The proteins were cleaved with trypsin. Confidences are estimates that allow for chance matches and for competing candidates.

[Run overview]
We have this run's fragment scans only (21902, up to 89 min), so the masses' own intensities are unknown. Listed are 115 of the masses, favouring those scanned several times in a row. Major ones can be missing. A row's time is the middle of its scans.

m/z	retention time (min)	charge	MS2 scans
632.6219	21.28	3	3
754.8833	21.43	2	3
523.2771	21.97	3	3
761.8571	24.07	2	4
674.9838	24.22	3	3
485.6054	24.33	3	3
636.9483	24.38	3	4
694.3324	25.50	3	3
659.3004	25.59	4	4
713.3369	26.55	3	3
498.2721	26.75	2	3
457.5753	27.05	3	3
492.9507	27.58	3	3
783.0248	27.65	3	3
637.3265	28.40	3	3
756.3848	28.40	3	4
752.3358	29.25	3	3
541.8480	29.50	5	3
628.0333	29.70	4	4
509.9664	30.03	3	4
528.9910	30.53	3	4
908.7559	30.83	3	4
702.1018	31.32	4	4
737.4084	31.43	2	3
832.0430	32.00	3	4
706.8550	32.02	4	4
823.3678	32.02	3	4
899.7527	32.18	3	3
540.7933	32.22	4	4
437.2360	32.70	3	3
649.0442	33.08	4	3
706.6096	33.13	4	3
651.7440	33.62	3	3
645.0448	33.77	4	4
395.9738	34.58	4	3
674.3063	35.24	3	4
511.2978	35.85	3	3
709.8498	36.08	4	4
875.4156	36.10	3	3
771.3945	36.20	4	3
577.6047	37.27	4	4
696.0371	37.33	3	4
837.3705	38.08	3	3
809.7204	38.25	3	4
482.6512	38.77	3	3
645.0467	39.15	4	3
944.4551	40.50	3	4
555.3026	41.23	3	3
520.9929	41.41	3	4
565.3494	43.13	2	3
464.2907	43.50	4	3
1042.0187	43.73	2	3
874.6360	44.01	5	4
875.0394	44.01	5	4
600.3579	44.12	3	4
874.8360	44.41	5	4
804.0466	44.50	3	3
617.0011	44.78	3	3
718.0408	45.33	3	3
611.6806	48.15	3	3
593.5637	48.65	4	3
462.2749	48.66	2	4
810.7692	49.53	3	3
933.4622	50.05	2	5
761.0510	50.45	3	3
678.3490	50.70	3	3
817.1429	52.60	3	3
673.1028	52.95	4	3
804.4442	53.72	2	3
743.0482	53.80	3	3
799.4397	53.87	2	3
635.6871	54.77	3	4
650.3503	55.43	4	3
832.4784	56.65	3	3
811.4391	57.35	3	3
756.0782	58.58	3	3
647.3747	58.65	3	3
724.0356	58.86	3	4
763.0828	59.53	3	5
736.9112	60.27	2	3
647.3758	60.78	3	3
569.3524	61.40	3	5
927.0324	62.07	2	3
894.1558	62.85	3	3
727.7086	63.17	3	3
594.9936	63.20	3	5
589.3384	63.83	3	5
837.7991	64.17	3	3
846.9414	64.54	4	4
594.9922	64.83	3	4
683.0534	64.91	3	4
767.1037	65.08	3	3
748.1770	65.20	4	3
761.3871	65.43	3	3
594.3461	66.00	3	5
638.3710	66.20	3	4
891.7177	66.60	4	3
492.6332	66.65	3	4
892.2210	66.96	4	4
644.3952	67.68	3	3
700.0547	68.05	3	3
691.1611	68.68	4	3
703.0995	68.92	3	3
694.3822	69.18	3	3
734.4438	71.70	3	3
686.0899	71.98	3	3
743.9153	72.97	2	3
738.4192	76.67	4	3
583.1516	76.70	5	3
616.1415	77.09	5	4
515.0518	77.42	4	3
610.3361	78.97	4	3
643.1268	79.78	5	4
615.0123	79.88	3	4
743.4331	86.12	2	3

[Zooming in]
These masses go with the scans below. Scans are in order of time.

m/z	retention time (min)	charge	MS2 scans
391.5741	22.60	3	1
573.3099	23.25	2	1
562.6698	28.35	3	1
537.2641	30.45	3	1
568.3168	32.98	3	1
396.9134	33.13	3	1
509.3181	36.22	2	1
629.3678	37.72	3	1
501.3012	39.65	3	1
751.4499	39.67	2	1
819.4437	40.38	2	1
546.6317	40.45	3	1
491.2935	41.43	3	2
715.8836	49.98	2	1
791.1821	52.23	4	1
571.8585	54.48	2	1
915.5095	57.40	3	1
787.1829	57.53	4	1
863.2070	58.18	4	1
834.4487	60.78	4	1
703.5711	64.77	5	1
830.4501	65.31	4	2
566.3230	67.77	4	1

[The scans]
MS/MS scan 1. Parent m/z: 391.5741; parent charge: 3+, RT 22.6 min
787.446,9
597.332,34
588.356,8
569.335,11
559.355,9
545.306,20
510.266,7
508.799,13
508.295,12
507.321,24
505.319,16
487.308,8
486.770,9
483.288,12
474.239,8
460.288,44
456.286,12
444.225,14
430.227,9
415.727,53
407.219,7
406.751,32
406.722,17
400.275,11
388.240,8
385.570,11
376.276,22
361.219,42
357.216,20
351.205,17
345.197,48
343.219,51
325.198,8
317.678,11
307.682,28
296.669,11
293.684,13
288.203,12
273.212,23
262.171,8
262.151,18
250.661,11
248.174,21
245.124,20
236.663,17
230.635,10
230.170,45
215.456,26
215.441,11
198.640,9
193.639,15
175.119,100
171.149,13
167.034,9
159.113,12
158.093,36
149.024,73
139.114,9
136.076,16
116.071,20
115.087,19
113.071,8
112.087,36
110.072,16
Ranking:
* [TMT6plex]-RNNVVVSR	99%
Assigned peaks: 112.087 imm. R-NH3 | 158.093 y1-NH3+ | 175.119 y1+ | 193.639 b1++ | 230.170 tag ion | 245.124 y2-NH3+ | 250.661 b2++ | 262.151 y2+ | 307.682 b3++ | 357.216 b4++ | 361.219 y3+ | 385.570 precursor-H2O+++ | 406.751 b5++ | 456.286 b6++ | 460.288 y4+ | 483.288 b2-NH3+ | 559.355 y5+ | 597.332 b3-NH3+ | 787.446 y7+

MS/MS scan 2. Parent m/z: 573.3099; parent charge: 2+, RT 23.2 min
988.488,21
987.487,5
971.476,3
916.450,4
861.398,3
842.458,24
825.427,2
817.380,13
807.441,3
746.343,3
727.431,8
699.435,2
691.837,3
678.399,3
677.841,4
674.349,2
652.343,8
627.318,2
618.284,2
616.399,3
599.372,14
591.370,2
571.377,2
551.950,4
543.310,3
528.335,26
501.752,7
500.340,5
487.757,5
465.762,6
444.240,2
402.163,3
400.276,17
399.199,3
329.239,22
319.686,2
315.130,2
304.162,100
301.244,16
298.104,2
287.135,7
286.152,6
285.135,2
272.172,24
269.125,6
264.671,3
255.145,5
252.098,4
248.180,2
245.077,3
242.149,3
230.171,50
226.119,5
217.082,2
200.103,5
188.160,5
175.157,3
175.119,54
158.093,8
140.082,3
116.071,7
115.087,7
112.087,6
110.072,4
Ranking:
* [TMT6plex]-VAQAQDER	99%
Assigned peaks: 112.087 imm. R-NH3 | 158.093 y1-NH3+ | 175.119 y1+ | 200.103 internal AQ | 217.082 internal DE-CO | 230.171 tag ion | 245.077 internal DE | 286.152 y2-H2O+ | 287.135 y2-NH3+ | 301.244 a1+ | 304.162 y2+ | 315.130 internal AQD | 329.239 b1+ | 399.199 internal AQAQ | 400.276 b2+ | 402.163 y3-NH3+ | 500.340 a3+ | 528.335 b3+ | 571.377 a4+ | 599.372 b4+ | 618.284 y5+ | 699.435 a5+ | 727.431 b5+ | 746.343 y6+ | 817.380 y7+ | 825.427 b6-NH3+ | 842.458 b6+

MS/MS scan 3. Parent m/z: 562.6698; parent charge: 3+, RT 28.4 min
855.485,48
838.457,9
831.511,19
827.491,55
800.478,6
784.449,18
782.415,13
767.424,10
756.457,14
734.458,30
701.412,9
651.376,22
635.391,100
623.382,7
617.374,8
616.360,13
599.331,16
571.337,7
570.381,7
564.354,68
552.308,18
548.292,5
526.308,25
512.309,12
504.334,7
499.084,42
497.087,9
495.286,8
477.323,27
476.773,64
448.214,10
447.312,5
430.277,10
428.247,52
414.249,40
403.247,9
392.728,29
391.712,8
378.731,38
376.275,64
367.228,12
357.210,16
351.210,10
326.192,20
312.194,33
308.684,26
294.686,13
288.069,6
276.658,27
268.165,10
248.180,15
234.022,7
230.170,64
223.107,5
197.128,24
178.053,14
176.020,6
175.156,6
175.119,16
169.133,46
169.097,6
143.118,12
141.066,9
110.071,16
Ranking:
* [TMT6plex]-RTEPAAPVASTK[TMT6plex]	99%
Assigned peaks: 169.097 internal PA | 169.133 internal PV-CO | 197.128 internal PV | 230.170 tag ion | 268.165 internal APV | 308.684 b3++ | 357.210 b4++ | 376.275 y1+ | 392.728 b5++ | 428.247 b6++ | 476.773 b7++ | 477.323 y2+ | 526.308 b8++ | 564.354 y3+ | 599.331 b3-NH3+ | 616.360 b3+ | 635.391 y4+ | 734.458 y5+ | 756.457 a5+ | 767.424 b5-NH3+ | 784.449 b5+ | 827.491 a6+ | 831.511 y6+ | 838.457 b6-NH3+ | 855.485 b6+

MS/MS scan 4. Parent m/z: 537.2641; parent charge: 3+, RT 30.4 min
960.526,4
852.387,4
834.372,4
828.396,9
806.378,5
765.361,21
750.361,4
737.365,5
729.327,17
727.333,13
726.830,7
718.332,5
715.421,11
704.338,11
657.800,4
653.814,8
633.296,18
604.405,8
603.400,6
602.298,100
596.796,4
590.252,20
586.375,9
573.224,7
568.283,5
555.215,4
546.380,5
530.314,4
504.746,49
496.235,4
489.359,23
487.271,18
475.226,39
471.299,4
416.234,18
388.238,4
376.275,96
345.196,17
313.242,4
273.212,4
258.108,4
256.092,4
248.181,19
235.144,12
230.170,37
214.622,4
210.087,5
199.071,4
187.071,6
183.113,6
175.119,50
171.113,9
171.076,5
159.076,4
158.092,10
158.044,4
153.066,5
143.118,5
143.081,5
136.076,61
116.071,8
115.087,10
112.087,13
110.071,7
Ranking:
* [TMT6plex]-DAADYVRDGNER	99%
Assigned peaks: 112.087 imm. R-NH3 | 115.087 internal AA-CO | 136.076 imm. Y | 143.081 internal AA | 158.092 y1-NH3+ | 159.076 internal AD-CO | 175.119 y1+ | 187.071 internal AD | 230.170 tag ion | 258.108 internal AAD | 345.196 b1+ | 388.238 a2+ | 416.234 b2+ | 475.226 y4+ | 487.271 b3+ | 496.235 y8-NH3++ | 504.746 y8++ | 568.283 b8++ | 573.224 y5-NH3+ | 590.252 y5+ | 596.796 b9++ | 602.298 b4+ | 633.296 y11++ | 653.814 b10++ | 718.332 b11++ | 729.327 y6-NH3+ | 737.365 a5+ | 765.361 b5+ | 828.396 y7-NH3+

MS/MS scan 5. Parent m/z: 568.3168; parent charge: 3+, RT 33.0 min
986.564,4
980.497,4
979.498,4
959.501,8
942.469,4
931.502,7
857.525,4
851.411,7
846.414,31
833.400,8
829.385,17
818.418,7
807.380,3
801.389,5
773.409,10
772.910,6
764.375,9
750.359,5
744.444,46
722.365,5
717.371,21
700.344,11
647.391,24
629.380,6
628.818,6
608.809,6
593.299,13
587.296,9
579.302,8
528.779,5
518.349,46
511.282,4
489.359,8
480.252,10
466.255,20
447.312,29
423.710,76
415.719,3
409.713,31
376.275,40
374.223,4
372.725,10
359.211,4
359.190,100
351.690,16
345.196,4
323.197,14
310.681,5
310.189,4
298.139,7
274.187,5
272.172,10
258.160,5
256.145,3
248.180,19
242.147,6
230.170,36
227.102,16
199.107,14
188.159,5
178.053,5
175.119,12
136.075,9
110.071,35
Ranking:
* [TMT6plex]-ERSDEIPEAAK[TMT6plex]	99%
Assigned peaks: 199.107 internal PE-CO | 227.102 internal PE | 230.170 tag ion | 258.160 b2++ | 298.139 internal PEA | 359.190 b4++ | 359.211 b1+ | 372.725 y5++ | 376.275 y1+ | 423.710 b5++ | 447.312 y2+ | 480.252 b6++ | 518.349 y3+ | 528.779 b7++ | 593.299 b8++ | 628.818 b9++ | 629.380 y4-H2O+ | 647.391 y4+ | 700.344 b4-NH3+ | 717.371 b4+ | 744.444 y5+ | 818.418 a5+ | 829.385 b5-NH3+ | 846.414 b5+ | 857.525 y6+ | 931.502 a6+ | 942.469 b6-NH3+ | 959.501 b6+ | 986.564 y7+

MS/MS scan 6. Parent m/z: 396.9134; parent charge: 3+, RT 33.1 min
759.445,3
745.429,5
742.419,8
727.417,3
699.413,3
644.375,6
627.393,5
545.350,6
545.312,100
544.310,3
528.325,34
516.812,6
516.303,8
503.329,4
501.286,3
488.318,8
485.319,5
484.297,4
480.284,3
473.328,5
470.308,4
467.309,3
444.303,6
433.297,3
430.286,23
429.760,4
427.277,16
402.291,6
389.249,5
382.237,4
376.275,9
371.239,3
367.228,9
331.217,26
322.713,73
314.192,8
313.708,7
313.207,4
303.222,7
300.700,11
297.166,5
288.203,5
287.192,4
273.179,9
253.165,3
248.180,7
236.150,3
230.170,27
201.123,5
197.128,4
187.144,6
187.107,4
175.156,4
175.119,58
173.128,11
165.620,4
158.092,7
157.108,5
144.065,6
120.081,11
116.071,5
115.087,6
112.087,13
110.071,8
Ranking:
* [TMT6plex]-TVDVTIRR	99%
Assigned peaks: 112.087 imm. R-NH3 | 157.108 y1-H2O+ | 158.092 y1-NH3+ | 173.128 internal VT-CO | 175.119 y1+ | 201.123 internal VT | 230.170 tag ion | 273.179 y4++ | 303.222 a1+ | 313.207 y2-H2O+ | 313.708 y5-H2O++ | 314.192 y2-NH3+ | 322.713 y5++ | 331.217 b1+ | 371.239 internal TIR | 402.291 a2+ | 427.277 y3-NH3+ | 429.760 y7++ | 430.286 b2+ | 444.303 y3+ | 470.308 internal VTIR | 528.325 y4-NH3+ | 545.312 b3+ | 545.350 y4+ | 627.393 y5-NH3+ | 644.375 b4+ | 727.417 b5-H2O+ | 742.419 y6-NH3+ | 745.429 b5+ | 759.445 y6+

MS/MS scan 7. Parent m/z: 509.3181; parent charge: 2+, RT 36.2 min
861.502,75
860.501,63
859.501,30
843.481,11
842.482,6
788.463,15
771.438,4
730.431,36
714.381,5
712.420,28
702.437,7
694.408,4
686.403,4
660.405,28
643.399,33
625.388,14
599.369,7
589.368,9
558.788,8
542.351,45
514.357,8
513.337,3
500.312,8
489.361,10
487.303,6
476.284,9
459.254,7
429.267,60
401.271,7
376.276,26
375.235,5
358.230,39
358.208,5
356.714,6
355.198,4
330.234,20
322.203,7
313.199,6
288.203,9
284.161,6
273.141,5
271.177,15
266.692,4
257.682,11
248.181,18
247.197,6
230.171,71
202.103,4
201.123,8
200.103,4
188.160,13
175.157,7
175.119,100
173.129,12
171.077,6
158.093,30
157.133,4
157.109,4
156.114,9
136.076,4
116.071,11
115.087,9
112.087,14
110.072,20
Ranking:
* [TMT6plex]-QAITSLR	99%
Assigned peaks: 112.087 imm. R-NH3 | 157.109 y1-H2O+ | 158.093 y1-NH3+ | 173.129 internal SL-CO | 175.119 y1+ | 201.123 internal SL | 230.171 tag ion | 271.177 y2-NH3+ | 288.203 y2+ | 330.234 a1+ | 358.208 y3-NH3+ | 358.230 b1+ | 375.235 y3+ | 401.271 a2+ | 429.267 b2+ | 459.254 y4-NH3+ | 476.284 y4+ | 500.312 precursor-H2O++ | 514.357 a3+ | 542.351 b3+ | 589.368 y5+ | 625.388 b4-H2O+ | 643.399 b4+ | 660.405 y6+ | 702.437 a5+ | 712.420 b5-H2O+ | 730.431 b5+

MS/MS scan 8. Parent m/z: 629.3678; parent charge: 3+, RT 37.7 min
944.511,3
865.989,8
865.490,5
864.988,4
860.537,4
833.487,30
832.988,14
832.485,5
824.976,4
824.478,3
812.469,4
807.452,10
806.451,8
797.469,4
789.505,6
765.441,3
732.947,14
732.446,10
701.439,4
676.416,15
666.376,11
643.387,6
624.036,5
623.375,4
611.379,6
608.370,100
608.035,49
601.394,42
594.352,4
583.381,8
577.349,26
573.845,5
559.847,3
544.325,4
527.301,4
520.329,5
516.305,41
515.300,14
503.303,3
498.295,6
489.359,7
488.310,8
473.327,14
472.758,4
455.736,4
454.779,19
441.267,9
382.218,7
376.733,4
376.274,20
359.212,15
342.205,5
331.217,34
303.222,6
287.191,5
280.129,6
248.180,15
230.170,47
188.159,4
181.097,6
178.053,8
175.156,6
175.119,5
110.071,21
Ranking:
* [TMT6plex]-EPARPM[Oxidation]VAIVGGSK[TMT6plex]	99%
Assigned peaks: 230.170 tag ion | 331.217 a1+ | 342.205 b4++ | 359.212 b1+ | 376.274 y1+ | 382.218 b5-NH3++ | 455.736 b6-NH3++ | 503.303 y3-NH3+ | 520.329 y3+ | 527.301 b3+ | 577.349 y4+ | 608.035 precursor-CH4SO+++ | 608.370 precursor-CH4SO+++ 13C | 666.376 b4-NH3+ | 676.416 y5+ | 789.505 y6+ | 860.537 y7+

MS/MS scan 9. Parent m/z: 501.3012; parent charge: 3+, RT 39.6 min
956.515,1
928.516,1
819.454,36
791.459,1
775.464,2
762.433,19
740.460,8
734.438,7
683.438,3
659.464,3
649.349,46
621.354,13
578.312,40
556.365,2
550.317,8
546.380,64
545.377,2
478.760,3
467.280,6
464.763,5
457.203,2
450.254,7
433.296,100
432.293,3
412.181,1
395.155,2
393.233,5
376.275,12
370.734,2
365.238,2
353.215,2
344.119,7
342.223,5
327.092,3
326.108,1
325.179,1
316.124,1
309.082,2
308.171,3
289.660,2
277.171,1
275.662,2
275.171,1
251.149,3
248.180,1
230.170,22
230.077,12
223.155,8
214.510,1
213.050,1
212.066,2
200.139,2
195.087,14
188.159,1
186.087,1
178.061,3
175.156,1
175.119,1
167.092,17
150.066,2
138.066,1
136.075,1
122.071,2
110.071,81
Ranking:
* [TMT6plex]-YGQAIGHIGK[TMT6plex]	99%
Assigned peaks: 110.071 imm. H | 136.075 imm. Y | 167.092 internal GH-CO | 186.087 internal GQ | 195.087 internal GH | 223.155 internal HI-CO | 230.170 tag ion | 251.149 internal HI | 308.171 internal IGH | 342.223 y4++ | 365.238 a1+ | 370.734 y5++ | 376.275 y1+ | 393.233 b1+ | 433.296 y2+ | 450.254 b2+ | 478.760 b7++ | 546.380 y3+ | 550.317 a3+ | 578.312 b3+ | 621.354 a4+ | 649.349 b4+ | 683.438 y4+ | 734.438 a5+ | 740.460 y5+ | 762.433 b5+ | 791.459 a6+ | 819.454 b6+ | 928.516 a7+ | 956.515 b7+

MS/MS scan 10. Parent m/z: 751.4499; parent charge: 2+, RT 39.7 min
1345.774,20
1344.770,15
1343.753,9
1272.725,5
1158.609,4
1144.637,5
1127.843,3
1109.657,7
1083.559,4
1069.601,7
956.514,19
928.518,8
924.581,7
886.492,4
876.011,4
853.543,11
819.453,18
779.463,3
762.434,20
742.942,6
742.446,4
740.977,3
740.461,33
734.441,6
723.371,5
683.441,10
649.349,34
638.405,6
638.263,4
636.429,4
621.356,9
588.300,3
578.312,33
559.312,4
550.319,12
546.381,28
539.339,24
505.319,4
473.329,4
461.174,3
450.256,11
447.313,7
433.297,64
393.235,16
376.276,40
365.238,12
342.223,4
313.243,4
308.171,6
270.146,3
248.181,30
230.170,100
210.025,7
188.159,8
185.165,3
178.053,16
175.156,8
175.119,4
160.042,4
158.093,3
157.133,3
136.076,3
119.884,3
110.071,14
Same neutral mass as scan 9, at another charge and at about the same time. Shared peaks include scan 9's b5+, b6+, b7+, y1+, y2+, y3+, y4+ and y5+.
Ranking:
* [TMT6plex]-YGQAIGHIGK[TMT6plex]	99%
Assigned peaks: 110.071 imm. H | 136.076 imm. Y | 230.170 tag ion | 308.171 internal IGH | 365.238 a1+ | 376.276 y1+ | 393.235 b1+ | 433.297 y2+ | 450.256 b2+ | 546.381 y3+ | 550.319 a3+ | 578.312 b3+ | 621.356 a4+ | 649.349 b4+ | 683.441 y4+ | 734.441 a5+ | 740.461 y5+ | 742.446 precursor-H2O++ | 742.942 precursor-H2O++ 13C | 762.434 b5+ | 819.453 b6+ | 853.543 y6+ | 924.581 y7+ | 928.518 a7+ | 956.514 b7+ | 1069.601 b8+ | 1109.657 y9+

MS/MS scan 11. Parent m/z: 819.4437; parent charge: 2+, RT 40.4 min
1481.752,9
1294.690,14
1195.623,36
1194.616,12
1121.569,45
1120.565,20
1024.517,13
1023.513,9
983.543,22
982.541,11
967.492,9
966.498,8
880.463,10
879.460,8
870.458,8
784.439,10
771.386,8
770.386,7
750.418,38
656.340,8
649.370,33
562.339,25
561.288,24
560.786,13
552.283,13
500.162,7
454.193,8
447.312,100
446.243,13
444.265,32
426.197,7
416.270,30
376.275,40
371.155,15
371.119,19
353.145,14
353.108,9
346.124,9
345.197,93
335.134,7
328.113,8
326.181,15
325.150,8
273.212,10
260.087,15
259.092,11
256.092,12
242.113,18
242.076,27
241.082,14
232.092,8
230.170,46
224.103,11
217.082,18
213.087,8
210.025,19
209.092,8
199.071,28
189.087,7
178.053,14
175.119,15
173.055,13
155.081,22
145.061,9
Ranking:
* [TMT6plex]-DVPDNVVVGGNPAR	90%
Assigned peaks: 175.119 y1+ | 230.170 tag ion | 326.181 y3-NH3+ | 345.197 b1+ | 416.270 a2+ | 444.265 b2+ | 656.340 b4+ | 770.386 b5+ | 982.541 y10+ | 1194.616 y12+

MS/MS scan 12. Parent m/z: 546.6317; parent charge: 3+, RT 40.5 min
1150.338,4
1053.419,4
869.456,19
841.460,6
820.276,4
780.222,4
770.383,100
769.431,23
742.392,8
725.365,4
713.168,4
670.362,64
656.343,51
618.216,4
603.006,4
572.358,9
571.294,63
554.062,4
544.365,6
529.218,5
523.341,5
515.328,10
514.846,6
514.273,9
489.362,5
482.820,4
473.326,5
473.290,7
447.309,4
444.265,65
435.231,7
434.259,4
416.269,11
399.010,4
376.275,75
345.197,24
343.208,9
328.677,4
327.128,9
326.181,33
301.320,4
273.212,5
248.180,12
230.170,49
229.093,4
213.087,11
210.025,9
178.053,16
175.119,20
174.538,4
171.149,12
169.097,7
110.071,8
Same neutral mass as scan 11, in a different charge state and at about the same time. The peaks in common include scan 11's b1+, b2+, b4+, b5+ and y1+.
Ranking:
* [TMT6plex]-DVPDNVVVGGNPAR	99%
Assigned peaks: 169.097 internal PA | 175.119 y1+ | 213.087 internal PD | 229.093 internal GGN | 230.170 tag ion | 326.181 y3-NH3+ | 327.128 internal PDN | 343.208 y3+ | 345.197 b1+ | 416.269 a2+ | 444.265 b2+ | 514.273 y5+ | 571.294 y6+ | 656.343 b4+ | 670.362 y7+ | 742.392 a5+ | 769.431 y8+ | 770.383 b5+ | 841.460 a6+ | 869.456 b6+

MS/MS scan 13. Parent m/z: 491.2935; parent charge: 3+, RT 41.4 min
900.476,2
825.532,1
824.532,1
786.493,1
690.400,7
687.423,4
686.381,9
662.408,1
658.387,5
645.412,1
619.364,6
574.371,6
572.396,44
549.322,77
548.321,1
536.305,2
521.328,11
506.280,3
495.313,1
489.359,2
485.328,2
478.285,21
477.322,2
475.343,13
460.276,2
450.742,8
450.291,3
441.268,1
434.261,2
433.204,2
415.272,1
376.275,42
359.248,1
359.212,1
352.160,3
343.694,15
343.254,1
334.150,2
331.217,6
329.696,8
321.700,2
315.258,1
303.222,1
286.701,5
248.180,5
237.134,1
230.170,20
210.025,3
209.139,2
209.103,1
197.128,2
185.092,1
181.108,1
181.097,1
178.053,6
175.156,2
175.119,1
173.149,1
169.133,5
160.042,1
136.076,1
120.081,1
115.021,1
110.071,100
Ranking:
* [TMT6plex]-TFAHVDPVK[TMT6plex]	99%
Assigned peaks: 110.071 imm. H | 120.081 imm. F | 169.133 internal PV-CO | 181.108 internal AH-CO | 197.128 internal PV | 209.103 internal AH | 209.139 internal HV-CO | 230.170 tag ion | 237.134 internal HV | 286.701 y3++ | 303.222 a1+ | 331.217 b1+ | 343.694 b4++ | 352.160 internal HVD | 359.248 y1-NH3+ | 376.275 y1+ | 450.291 a2+ | 450.742 b6++ | 460.276 b2-H2O+ | 475.343 y2+ | 478.285 b2+ | 521.328 a3+ | 549.322 b3+ | 572.396 y3+ | 658.387 a4+ | 686.381 b4+ | 687.423 y4+ | 786.493 y5+ | 900.476 b6+

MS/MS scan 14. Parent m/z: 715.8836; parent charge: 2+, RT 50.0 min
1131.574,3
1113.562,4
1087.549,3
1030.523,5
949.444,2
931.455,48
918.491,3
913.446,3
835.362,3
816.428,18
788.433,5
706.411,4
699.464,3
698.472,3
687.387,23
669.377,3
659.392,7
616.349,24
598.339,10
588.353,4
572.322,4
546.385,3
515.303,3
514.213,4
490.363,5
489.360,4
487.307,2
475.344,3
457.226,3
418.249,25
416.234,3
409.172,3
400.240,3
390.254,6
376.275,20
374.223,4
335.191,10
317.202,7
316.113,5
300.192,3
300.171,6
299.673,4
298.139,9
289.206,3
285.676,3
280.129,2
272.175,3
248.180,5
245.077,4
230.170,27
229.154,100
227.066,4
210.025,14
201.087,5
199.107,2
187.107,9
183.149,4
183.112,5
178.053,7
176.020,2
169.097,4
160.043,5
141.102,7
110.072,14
Ranking:
* [TMT6plex]-STPTAEDVTAPL	99%
Assigned peaks: 141.102 internal AP-CO | 169.097 internal AP | 199.107 internal TP | 201.087 internal AE | 227.066 internal ED-H2O | 229.154 y2+ | 230.170 tag ion | 245.077 internal ED | 289.206 a1+ | 300.192 y3+ | 316.113 internal AED | 317.202 b1+ | 390.254 a2+ | 400.240 b2-H2O+ | 418.249 b2+ | 487.307 a3+ | 514.213 internal PTAED | 515.303 b3+ | 588.353 a4+ | 598.339 b4-H2O+ | 616.349 b4+ | 659.392 a5+ | 669.377 b5-H2O+ | 687.387 b5+ | 788.433 a6+ | 816.428 b6+ | 913.446 b7-H2O+ | 931.455 b7+ | 1030.523 b8+ | 1113.562 b9-H2O+ | 1131.574 b9+

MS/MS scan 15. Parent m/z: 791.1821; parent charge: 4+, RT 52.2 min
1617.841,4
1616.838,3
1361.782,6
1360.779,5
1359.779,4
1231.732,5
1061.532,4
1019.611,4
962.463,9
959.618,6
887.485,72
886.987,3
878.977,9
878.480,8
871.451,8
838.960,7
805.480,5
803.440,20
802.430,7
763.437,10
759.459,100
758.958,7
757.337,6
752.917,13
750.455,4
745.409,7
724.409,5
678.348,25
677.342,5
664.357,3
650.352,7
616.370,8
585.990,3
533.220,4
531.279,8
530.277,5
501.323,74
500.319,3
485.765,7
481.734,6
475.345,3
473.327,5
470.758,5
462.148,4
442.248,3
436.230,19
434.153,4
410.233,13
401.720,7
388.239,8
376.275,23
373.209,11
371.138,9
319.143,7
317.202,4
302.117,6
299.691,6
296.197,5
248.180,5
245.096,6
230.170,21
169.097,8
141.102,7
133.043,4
Ranking:
* [TMT6plex]-SAIPM[Oxidation]GC[Carbamidomethyl]VLTLPATGSESNAGAVISRK[TMT6plex]	99%
Assigned peaks: 133.043 imm. C(cam) | 141.102 internal PA-CO | 169.097 internal PA | 230.170 tag ion | 245.096 internal PM[Oxidation] | 302.117 internal PM[Oxidation]G | 317.202 b1+ | 376.275 y1+ | 388.239 b2+ | 462.148 internal PM[Oxidation]GC[Carbamidomethyl] | 473.327 a3+ | 501.323 b3+ | 616.370 y10++ | 724.409 y12++ | 745.409 b5+ | 752.917 y13++ | 802.430 b6+ | 803.440 y14++ | 838.960 y15++ | 878.480 y16-H2O++ | 878.977 y16-NH3++ | 887.485 y16++ | 959.618 y7+ | 962.463 b7+ | 1061.532 b8+ | 1231.732 y10+ | 1360.779 y11+ | 1361.782 y11+ 13C

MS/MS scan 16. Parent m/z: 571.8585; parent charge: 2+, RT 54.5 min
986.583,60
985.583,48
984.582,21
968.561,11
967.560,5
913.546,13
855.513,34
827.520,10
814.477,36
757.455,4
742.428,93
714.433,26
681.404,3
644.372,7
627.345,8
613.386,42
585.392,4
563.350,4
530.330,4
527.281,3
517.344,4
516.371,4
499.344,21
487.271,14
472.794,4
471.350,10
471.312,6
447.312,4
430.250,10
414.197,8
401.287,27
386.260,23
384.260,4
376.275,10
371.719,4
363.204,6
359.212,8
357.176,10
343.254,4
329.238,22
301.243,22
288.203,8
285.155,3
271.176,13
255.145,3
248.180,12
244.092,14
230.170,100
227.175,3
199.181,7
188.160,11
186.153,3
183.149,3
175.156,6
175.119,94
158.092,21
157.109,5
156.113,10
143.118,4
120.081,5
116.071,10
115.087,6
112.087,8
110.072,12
Ranking:
* [TMT6plex]-VGINELLR	99%
Assigned peaks: 112.087 imm. R-NH3 | 157.109 y1-H2O+ | 158.092 y1-NH3+ | 175.119 y1+ | 199.181 internal LL-CO | 227.175 internal LL | 230.170 tag ion | 244.092 internal NE | 271.176 y2-NH3+ | 285.155 internal GIN | 288.203 y2+ | 301.243 a1+ | 329.238 b1+ | 357.176 internal INE | 384.260 y3-NH3+ | 386.260 b2+ | 401.287 y3+ | 414.197 internal GINE | 471.350 a3+ | 499.344 b3+ | 530.330 y4+ | 563.350 precursor-NH3++ | 585.392 a4+ | 613.386 b4+ | 627.345 y5-NH3+ | 644.372 y5+ | 714.433 a5+ | 742.428 b5+ | 757.455 y6+ | 814.477 y7+ | 827.520 a6+ | 855.513 b6+

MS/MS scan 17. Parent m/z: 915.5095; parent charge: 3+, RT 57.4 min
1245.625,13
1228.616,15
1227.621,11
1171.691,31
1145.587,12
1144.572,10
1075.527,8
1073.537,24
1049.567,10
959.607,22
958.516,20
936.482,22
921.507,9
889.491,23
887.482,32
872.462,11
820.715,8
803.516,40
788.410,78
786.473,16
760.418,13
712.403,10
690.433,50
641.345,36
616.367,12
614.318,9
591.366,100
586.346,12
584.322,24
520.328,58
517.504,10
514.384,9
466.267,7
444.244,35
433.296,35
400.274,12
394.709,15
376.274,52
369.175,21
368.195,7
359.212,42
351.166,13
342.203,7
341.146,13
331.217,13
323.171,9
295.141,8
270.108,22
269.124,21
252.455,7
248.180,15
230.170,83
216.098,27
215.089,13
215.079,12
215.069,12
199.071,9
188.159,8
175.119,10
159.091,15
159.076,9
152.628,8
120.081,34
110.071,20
Ranking: no confident match

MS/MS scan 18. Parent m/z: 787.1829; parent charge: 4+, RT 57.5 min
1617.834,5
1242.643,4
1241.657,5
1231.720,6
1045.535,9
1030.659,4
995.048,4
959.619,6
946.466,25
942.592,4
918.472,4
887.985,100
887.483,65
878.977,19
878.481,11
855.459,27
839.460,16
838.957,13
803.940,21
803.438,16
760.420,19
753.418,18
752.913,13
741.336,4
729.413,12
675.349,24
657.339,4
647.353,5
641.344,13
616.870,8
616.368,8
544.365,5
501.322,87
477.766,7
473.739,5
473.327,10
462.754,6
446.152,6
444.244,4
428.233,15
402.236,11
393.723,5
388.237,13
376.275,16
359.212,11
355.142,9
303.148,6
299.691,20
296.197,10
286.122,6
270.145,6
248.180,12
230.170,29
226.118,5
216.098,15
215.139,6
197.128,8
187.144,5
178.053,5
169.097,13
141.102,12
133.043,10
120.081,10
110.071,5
Relative to scan 15, this peptide measures about 16.00 Da lighter. The peaks in common include that scan's y1+, y7+, y10+, y10++, y13++, y14++, y15++ and y16++. Shifted by that mass: scan 15's b5+ to 729.413, b7+ to 946.466, b8+ to 1045.535.
Ranking:
* [TMT6plex]-SAIPMGC[Carbamidomethyl]VLTLPATGSESNAGAVISRK[TMT6plex]	99%
Assigned peaks: 133.043 imm. C(cam) | 230.170 tag ion | 270.145 internal PAT | 286.122 internal PMG | 376.275 y1+ | 388.237 b2+ | 446.152 internal PMGC[Carbamidomethyl] | 473.327 a3+ | 501.322 b3+ | 616.368 y10++ | 616.870 y10++ 13C | 729.413 b5+ | 752.913 y13++ | 753.418 y13++ 13C | 803.438 y14++ | 803.940 y14++ 13C | 838.957 y15++ | 839.460 y15++ 13C | 878.481 y16-H2O++ | 878.977 y16-NH3++ | 887.483 y16++ | 887.985 y16++ 13C | 918.472 a7+ | 942.592 y7-NH3+ | 946.466 b7+ | 959.619 y7+ | 1030.659 y8+ | 1045.535 b8+ | 1231.720 y10+ | 1241.657 b10-H2O+

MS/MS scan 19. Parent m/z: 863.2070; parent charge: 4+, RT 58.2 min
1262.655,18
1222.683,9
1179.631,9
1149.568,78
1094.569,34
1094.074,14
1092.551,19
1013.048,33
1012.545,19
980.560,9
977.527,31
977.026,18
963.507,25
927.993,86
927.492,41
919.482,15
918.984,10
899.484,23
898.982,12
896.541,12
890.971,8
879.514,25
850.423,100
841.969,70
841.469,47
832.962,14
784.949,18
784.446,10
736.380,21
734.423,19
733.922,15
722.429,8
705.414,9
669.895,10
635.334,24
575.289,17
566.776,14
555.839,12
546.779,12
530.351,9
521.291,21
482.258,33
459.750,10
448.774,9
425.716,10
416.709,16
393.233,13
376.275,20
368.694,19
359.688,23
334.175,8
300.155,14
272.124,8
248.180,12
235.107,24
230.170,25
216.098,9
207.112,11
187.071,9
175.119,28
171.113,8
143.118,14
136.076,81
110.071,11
Ranking:
* [TMT6plex]-YQNTNIEGIYAVGDNTGAVELTPVAVAAGRR picked at isotope +1	90%
Assigned peaks: 136.076 imm. Y | 143.118 internal GI-CO | 171.113 internal GI | 175.119 y1+ | 187.071 internal EG | 207.112 internal YA-CO | 216.098 internal NT | 230.170 tag ion | 235.107 internal YA | 272.124 internal VGD | 300.155 internal IEG | 334.175 internal GIY | 393.233 b1+ | 448.774 y9++ | 521.291 b2+ | 555.839 y11++ | 635.334 b3+ | 669.895 y13++ | 705.414 y14++ | 733.922 y15++ | 734.423 y15++ 13C | 736.380 b4+ | 784.446 y16++ | 784.949 y16++ 13C | 832.962 y17-NH3++ | 841.469 y17++ | 841.969 y17++ 13C | 850.423 b5+ | 879.514 y9-NH3+ | 896.541 y9+ | 898.982 y18++ | 899.484 y18++ 13C | 918.984 y19-NH3++ | 919.482 y19-NH3++ 13C | 927.492 y19++ | 927.993 y19++ 13C | 963.507 b6+ | 977.026 y20++ | 977.527 y20++ 13C | 980.560 y10-NH3+ | 1012.545 y21++ | 1013.048 y21++ 13C | 1092.551 b7+ | 1094.074 y22++ | 1094.569 y22++ 13C | 1149.568 b8+ | 1222.683 y12-NH3+ | 1262.655 b9+

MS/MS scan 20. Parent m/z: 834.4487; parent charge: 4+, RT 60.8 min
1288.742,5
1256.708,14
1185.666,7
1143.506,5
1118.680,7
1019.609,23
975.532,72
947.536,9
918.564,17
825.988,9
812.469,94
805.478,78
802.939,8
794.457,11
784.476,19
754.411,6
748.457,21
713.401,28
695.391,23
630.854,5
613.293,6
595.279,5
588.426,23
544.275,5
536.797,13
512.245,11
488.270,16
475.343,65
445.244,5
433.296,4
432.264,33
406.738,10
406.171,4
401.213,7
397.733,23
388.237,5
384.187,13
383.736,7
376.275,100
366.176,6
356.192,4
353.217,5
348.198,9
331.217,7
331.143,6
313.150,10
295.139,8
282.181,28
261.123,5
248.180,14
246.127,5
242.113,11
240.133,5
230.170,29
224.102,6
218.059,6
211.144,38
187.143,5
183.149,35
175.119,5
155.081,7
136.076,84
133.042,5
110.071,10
Ranking:
* [TMT6plex]-TTPPSVYPLAPGSAAQTNSM[Oxidation]VTLGC[Carbamidomethyl]LVK[TMT6plex]	98%
Assigned peaks: 133.042 imm. C(cam) | 136.076 imm. Y | 155.081 internal PG | 183.149 internal PL-CO | 211.144 internal PL | 218.059 internal GC[Carbamidomethyl] | 224.102 internal PGS-H2O | 230.170 tag ion | 242.113 internal PGS | 261.123 internal YP | 282.181 internal PLA | 313.150 internal APGS | 331.143 internal LGC[Carbamidomethyl] | 331.217 b1+ | 376.275 y1+ | 384.187 internal PGSAA | 432.264 b2+ | 445.244 internal YPLA | 475.343 y2+ | 512.245 internal PGSAAQ | 544.275 internal PPSVY | 588.426 y3+ | 695.391 b5-H2O+ | 713.401 b5+ | 748.457 y4+ | 784.476 a6+ | 794.457 b6-H2O+ | 805.478 y5+ | 812.469 b6+ | 918.564 y6+ | 947.536 a7+ | 975.532 b7+ | 1019.609 y7+ | 1118.680 y8+ | 1185.666 b9+ | 1256.708 b10+ | 1288.742 y10-CH4SO+

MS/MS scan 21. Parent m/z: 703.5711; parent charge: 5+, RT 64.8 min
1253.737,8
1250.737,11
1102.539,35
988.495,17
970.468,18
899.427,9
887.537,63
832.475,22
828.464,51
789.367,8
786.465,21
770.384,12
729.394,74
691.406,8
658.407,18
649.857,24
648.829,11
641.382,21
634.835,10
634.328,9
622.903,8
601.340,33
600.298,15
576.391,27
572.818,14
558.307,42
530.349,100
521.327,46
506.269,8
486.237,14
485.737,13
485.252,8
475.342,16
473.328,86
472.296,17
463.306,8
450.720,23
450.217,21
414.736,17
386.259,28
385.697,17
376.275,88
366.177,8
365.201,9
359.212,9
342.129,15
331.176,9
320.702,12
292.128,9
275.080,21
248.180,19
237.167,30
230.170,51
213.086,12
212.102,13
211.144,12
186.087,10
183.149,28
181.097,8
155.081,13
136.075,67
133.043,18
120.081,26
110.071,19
Ranking:
* [TMT6plex]-ELEQVC[Carbamidomethyl]NPIISGLYQGAGGPGPGGFGAQGPK[TMT6plex]	90%
Assigned peaks: 120.081 imm. F | 133.043 imm. C(cam) | 136.075 imm. Y | 155.081 internal GP | 183.149 internal PI-CO | 186.087 internal QG | 211.144 internal PI | 212.102 internal NP | 230.170 tag ion | 237.167 y2++ | 275.080 internal C[Carbamidomethyl]N | 292.128 internal YQ | 359.212 b1+ | 366.177 internal PGPGG | 376.275 y1+ | 472.296 b2+ | 473.328 y2+ | 530.349 y3+ | 572.818 y10++ | 601.340 b3+ | 641.382 y4-NH3+ | 649.857 y12++ | 658.407 y4+ | 729.394 b4+ | 786.465 y6+ | 828.464 b5+ | 988.495 b6+ | 1102.539 b7+

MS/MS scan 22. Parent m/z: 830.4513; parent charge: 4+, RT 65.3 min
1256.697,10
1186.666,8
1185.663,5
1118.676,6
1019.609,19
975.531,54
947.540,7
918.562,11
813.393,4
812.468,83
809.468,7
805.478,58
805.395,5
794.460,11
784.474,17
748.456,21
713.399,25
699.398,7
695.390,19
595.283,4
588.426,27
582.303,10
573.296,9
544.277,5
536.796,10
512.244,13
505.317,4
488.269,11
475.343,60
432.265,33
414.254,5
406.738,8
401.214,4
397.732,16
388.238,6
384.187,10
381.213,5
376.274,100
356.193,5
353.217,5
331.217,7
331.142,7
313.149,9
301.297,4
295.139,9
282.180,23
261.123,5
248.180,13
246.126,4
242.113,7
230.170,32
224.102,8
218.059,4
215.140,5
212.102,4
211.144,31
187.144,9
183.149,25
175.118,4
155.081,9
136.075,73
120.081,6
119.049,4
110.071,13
Relative to scan 20, the neutral mass is about 15.99 Da lighter. The peaks in common include scan 20's y1+, y2+, y3+, y4+, y5+, y6+, y7+ and y8+.
Ranking:
* [TMT6plex]-TTPPSVYPLAPGSAAQTNSMVTLGC[Carbamidomethyl]LVK[TMT6plex]	99%
Assigned peaks: 136.075 imm. Y | 155.081 internal PG | 183.149 internal PL-CO | 187.144 internal TL-CO | 211.144 internal PL | 215.140 internal TL | 218.059 internal GC[Carbamidomethyl] | 224.102 internal PGS-H2O | 230.170 tag ion | 242.113 internal PGS | 261.123 internal YP | 282.180 internal PLA | 313.149 internal APGS | 331.142 internal LGC[Carbamidomethyl] | 331.217 b1+ | 376.274 y1+ | 381.213 internal PPSV | 384.187 internal PGSAA | 414.254 b2-H2O+ | 432.265 b2+ | 475.343 y2+ | 512.244 internal PGSAAQ | 544.277 internal PPSVY | 588.426 y3+ | 695.390 b5-H2O+ | 713.399 b5+ | 748.456 y4+ | 784.474 a6+ | 794.460 b6-H2O+ | 805.478 y5+ | 812.468 b6+ | 918.562 y6+ | 947.540 a7+ | 975.531 b7+ | 1019.609 y7+ | 1118.676 y8+ | 1185.663 b9+ | 1256.697 b10+

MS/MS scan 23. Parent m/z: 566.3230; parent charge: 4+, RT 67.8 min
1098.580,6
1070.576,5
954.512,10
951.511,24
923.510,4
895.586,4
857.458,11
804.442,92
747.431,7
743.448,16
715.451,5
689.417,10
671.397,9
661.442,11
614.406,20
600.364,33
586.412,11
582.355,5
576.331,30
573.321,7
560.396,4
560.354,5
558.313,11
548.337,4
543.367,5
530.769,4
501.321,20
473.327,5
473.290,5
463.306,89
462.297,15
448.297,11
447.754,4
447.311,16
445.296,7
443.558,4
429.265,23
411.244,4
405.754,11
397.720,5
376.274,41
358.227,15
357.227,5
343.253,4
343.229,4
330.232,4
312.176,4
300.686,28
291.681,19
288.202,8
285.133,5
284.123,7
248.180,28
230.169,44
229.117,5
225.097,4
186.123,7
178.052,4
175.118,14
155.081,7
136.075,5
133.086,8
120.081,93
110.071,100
Ranking: none found

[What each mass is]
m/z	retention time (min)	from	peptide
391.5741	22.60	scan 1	[TMT6plex]-RNNVVVSR
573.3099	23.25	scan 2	[TMT6plex]-VAQAQDER
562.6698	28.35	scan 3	[TMT6plex]-RTEPAAPVASTK[TMT6plex]
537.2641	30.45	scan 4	[TMT6plex]-DAADYVRDGNER
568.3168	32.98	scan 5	[TMT6plex]-ERSDEIPEAAK[TMT6plex]
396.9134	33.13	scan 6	[TMT6plex]-TVDVTIRR
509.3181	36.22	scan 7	[TMT6plex]-QAITSLR
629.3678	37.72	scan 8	[TMT6plex]-EPARPM[Oxidation]VAIVGGSK[TMT6plex]
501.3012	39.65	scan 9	[TMT6plex]-YGQAIGHIGK[TMT6plex]
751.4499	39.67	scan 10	[TMT6plex]-YGQAIGHIGK[TMT6plex]
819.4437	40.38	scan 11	[TMT6plex]-DVPDNVVVGGNPAR
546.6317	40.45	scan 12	[TMT6plex]-DVPDNVVVGGNPAR
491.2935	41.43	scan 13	[TMT6plex]-TFAHVDPVK[TMT6plex]
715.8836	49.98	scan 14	[TMT6plex]-STPTAEDVTAPL
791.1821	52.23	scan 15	[TMT6plex]-SAIPM[Oxidation]GC[Carbamidomethyl]VLTLPATGSESNAGAVISRK[TMT6plex]
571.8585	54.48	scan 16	[TMT6plex]-VGINELLR
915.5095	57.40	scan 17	unknown
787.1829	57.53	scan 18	[TMT6plex]-SAIPMGC[Carbamidomethyl]VLTLPATGSESNAGAVISRK[TMT6plex]
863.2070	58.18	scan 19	[TMT6plex]-YQNTNIEGIYAVGDNTGAVELTPVAVAAGRR picked at isotope +1
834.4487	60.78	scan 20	[TMT6plex]-TTPPSVYPLAPGSAAQTNSM[Oxidation]VTLGC[Carbamidomethyl]LVK[TMT6plex]
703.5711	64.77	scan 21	[TMT6plex]-ELEQVC[Carbamidomethyl]NPIISGLYQGAGGPGPGGFGAQGPK[TMT6plex]
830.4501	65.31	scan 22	[TMT6plex]-TTPPSVYPLAPGSAAQTNSMVTLGC[Carbamidomethyl]LVK[TMT6plex]
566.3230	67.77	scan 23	unknown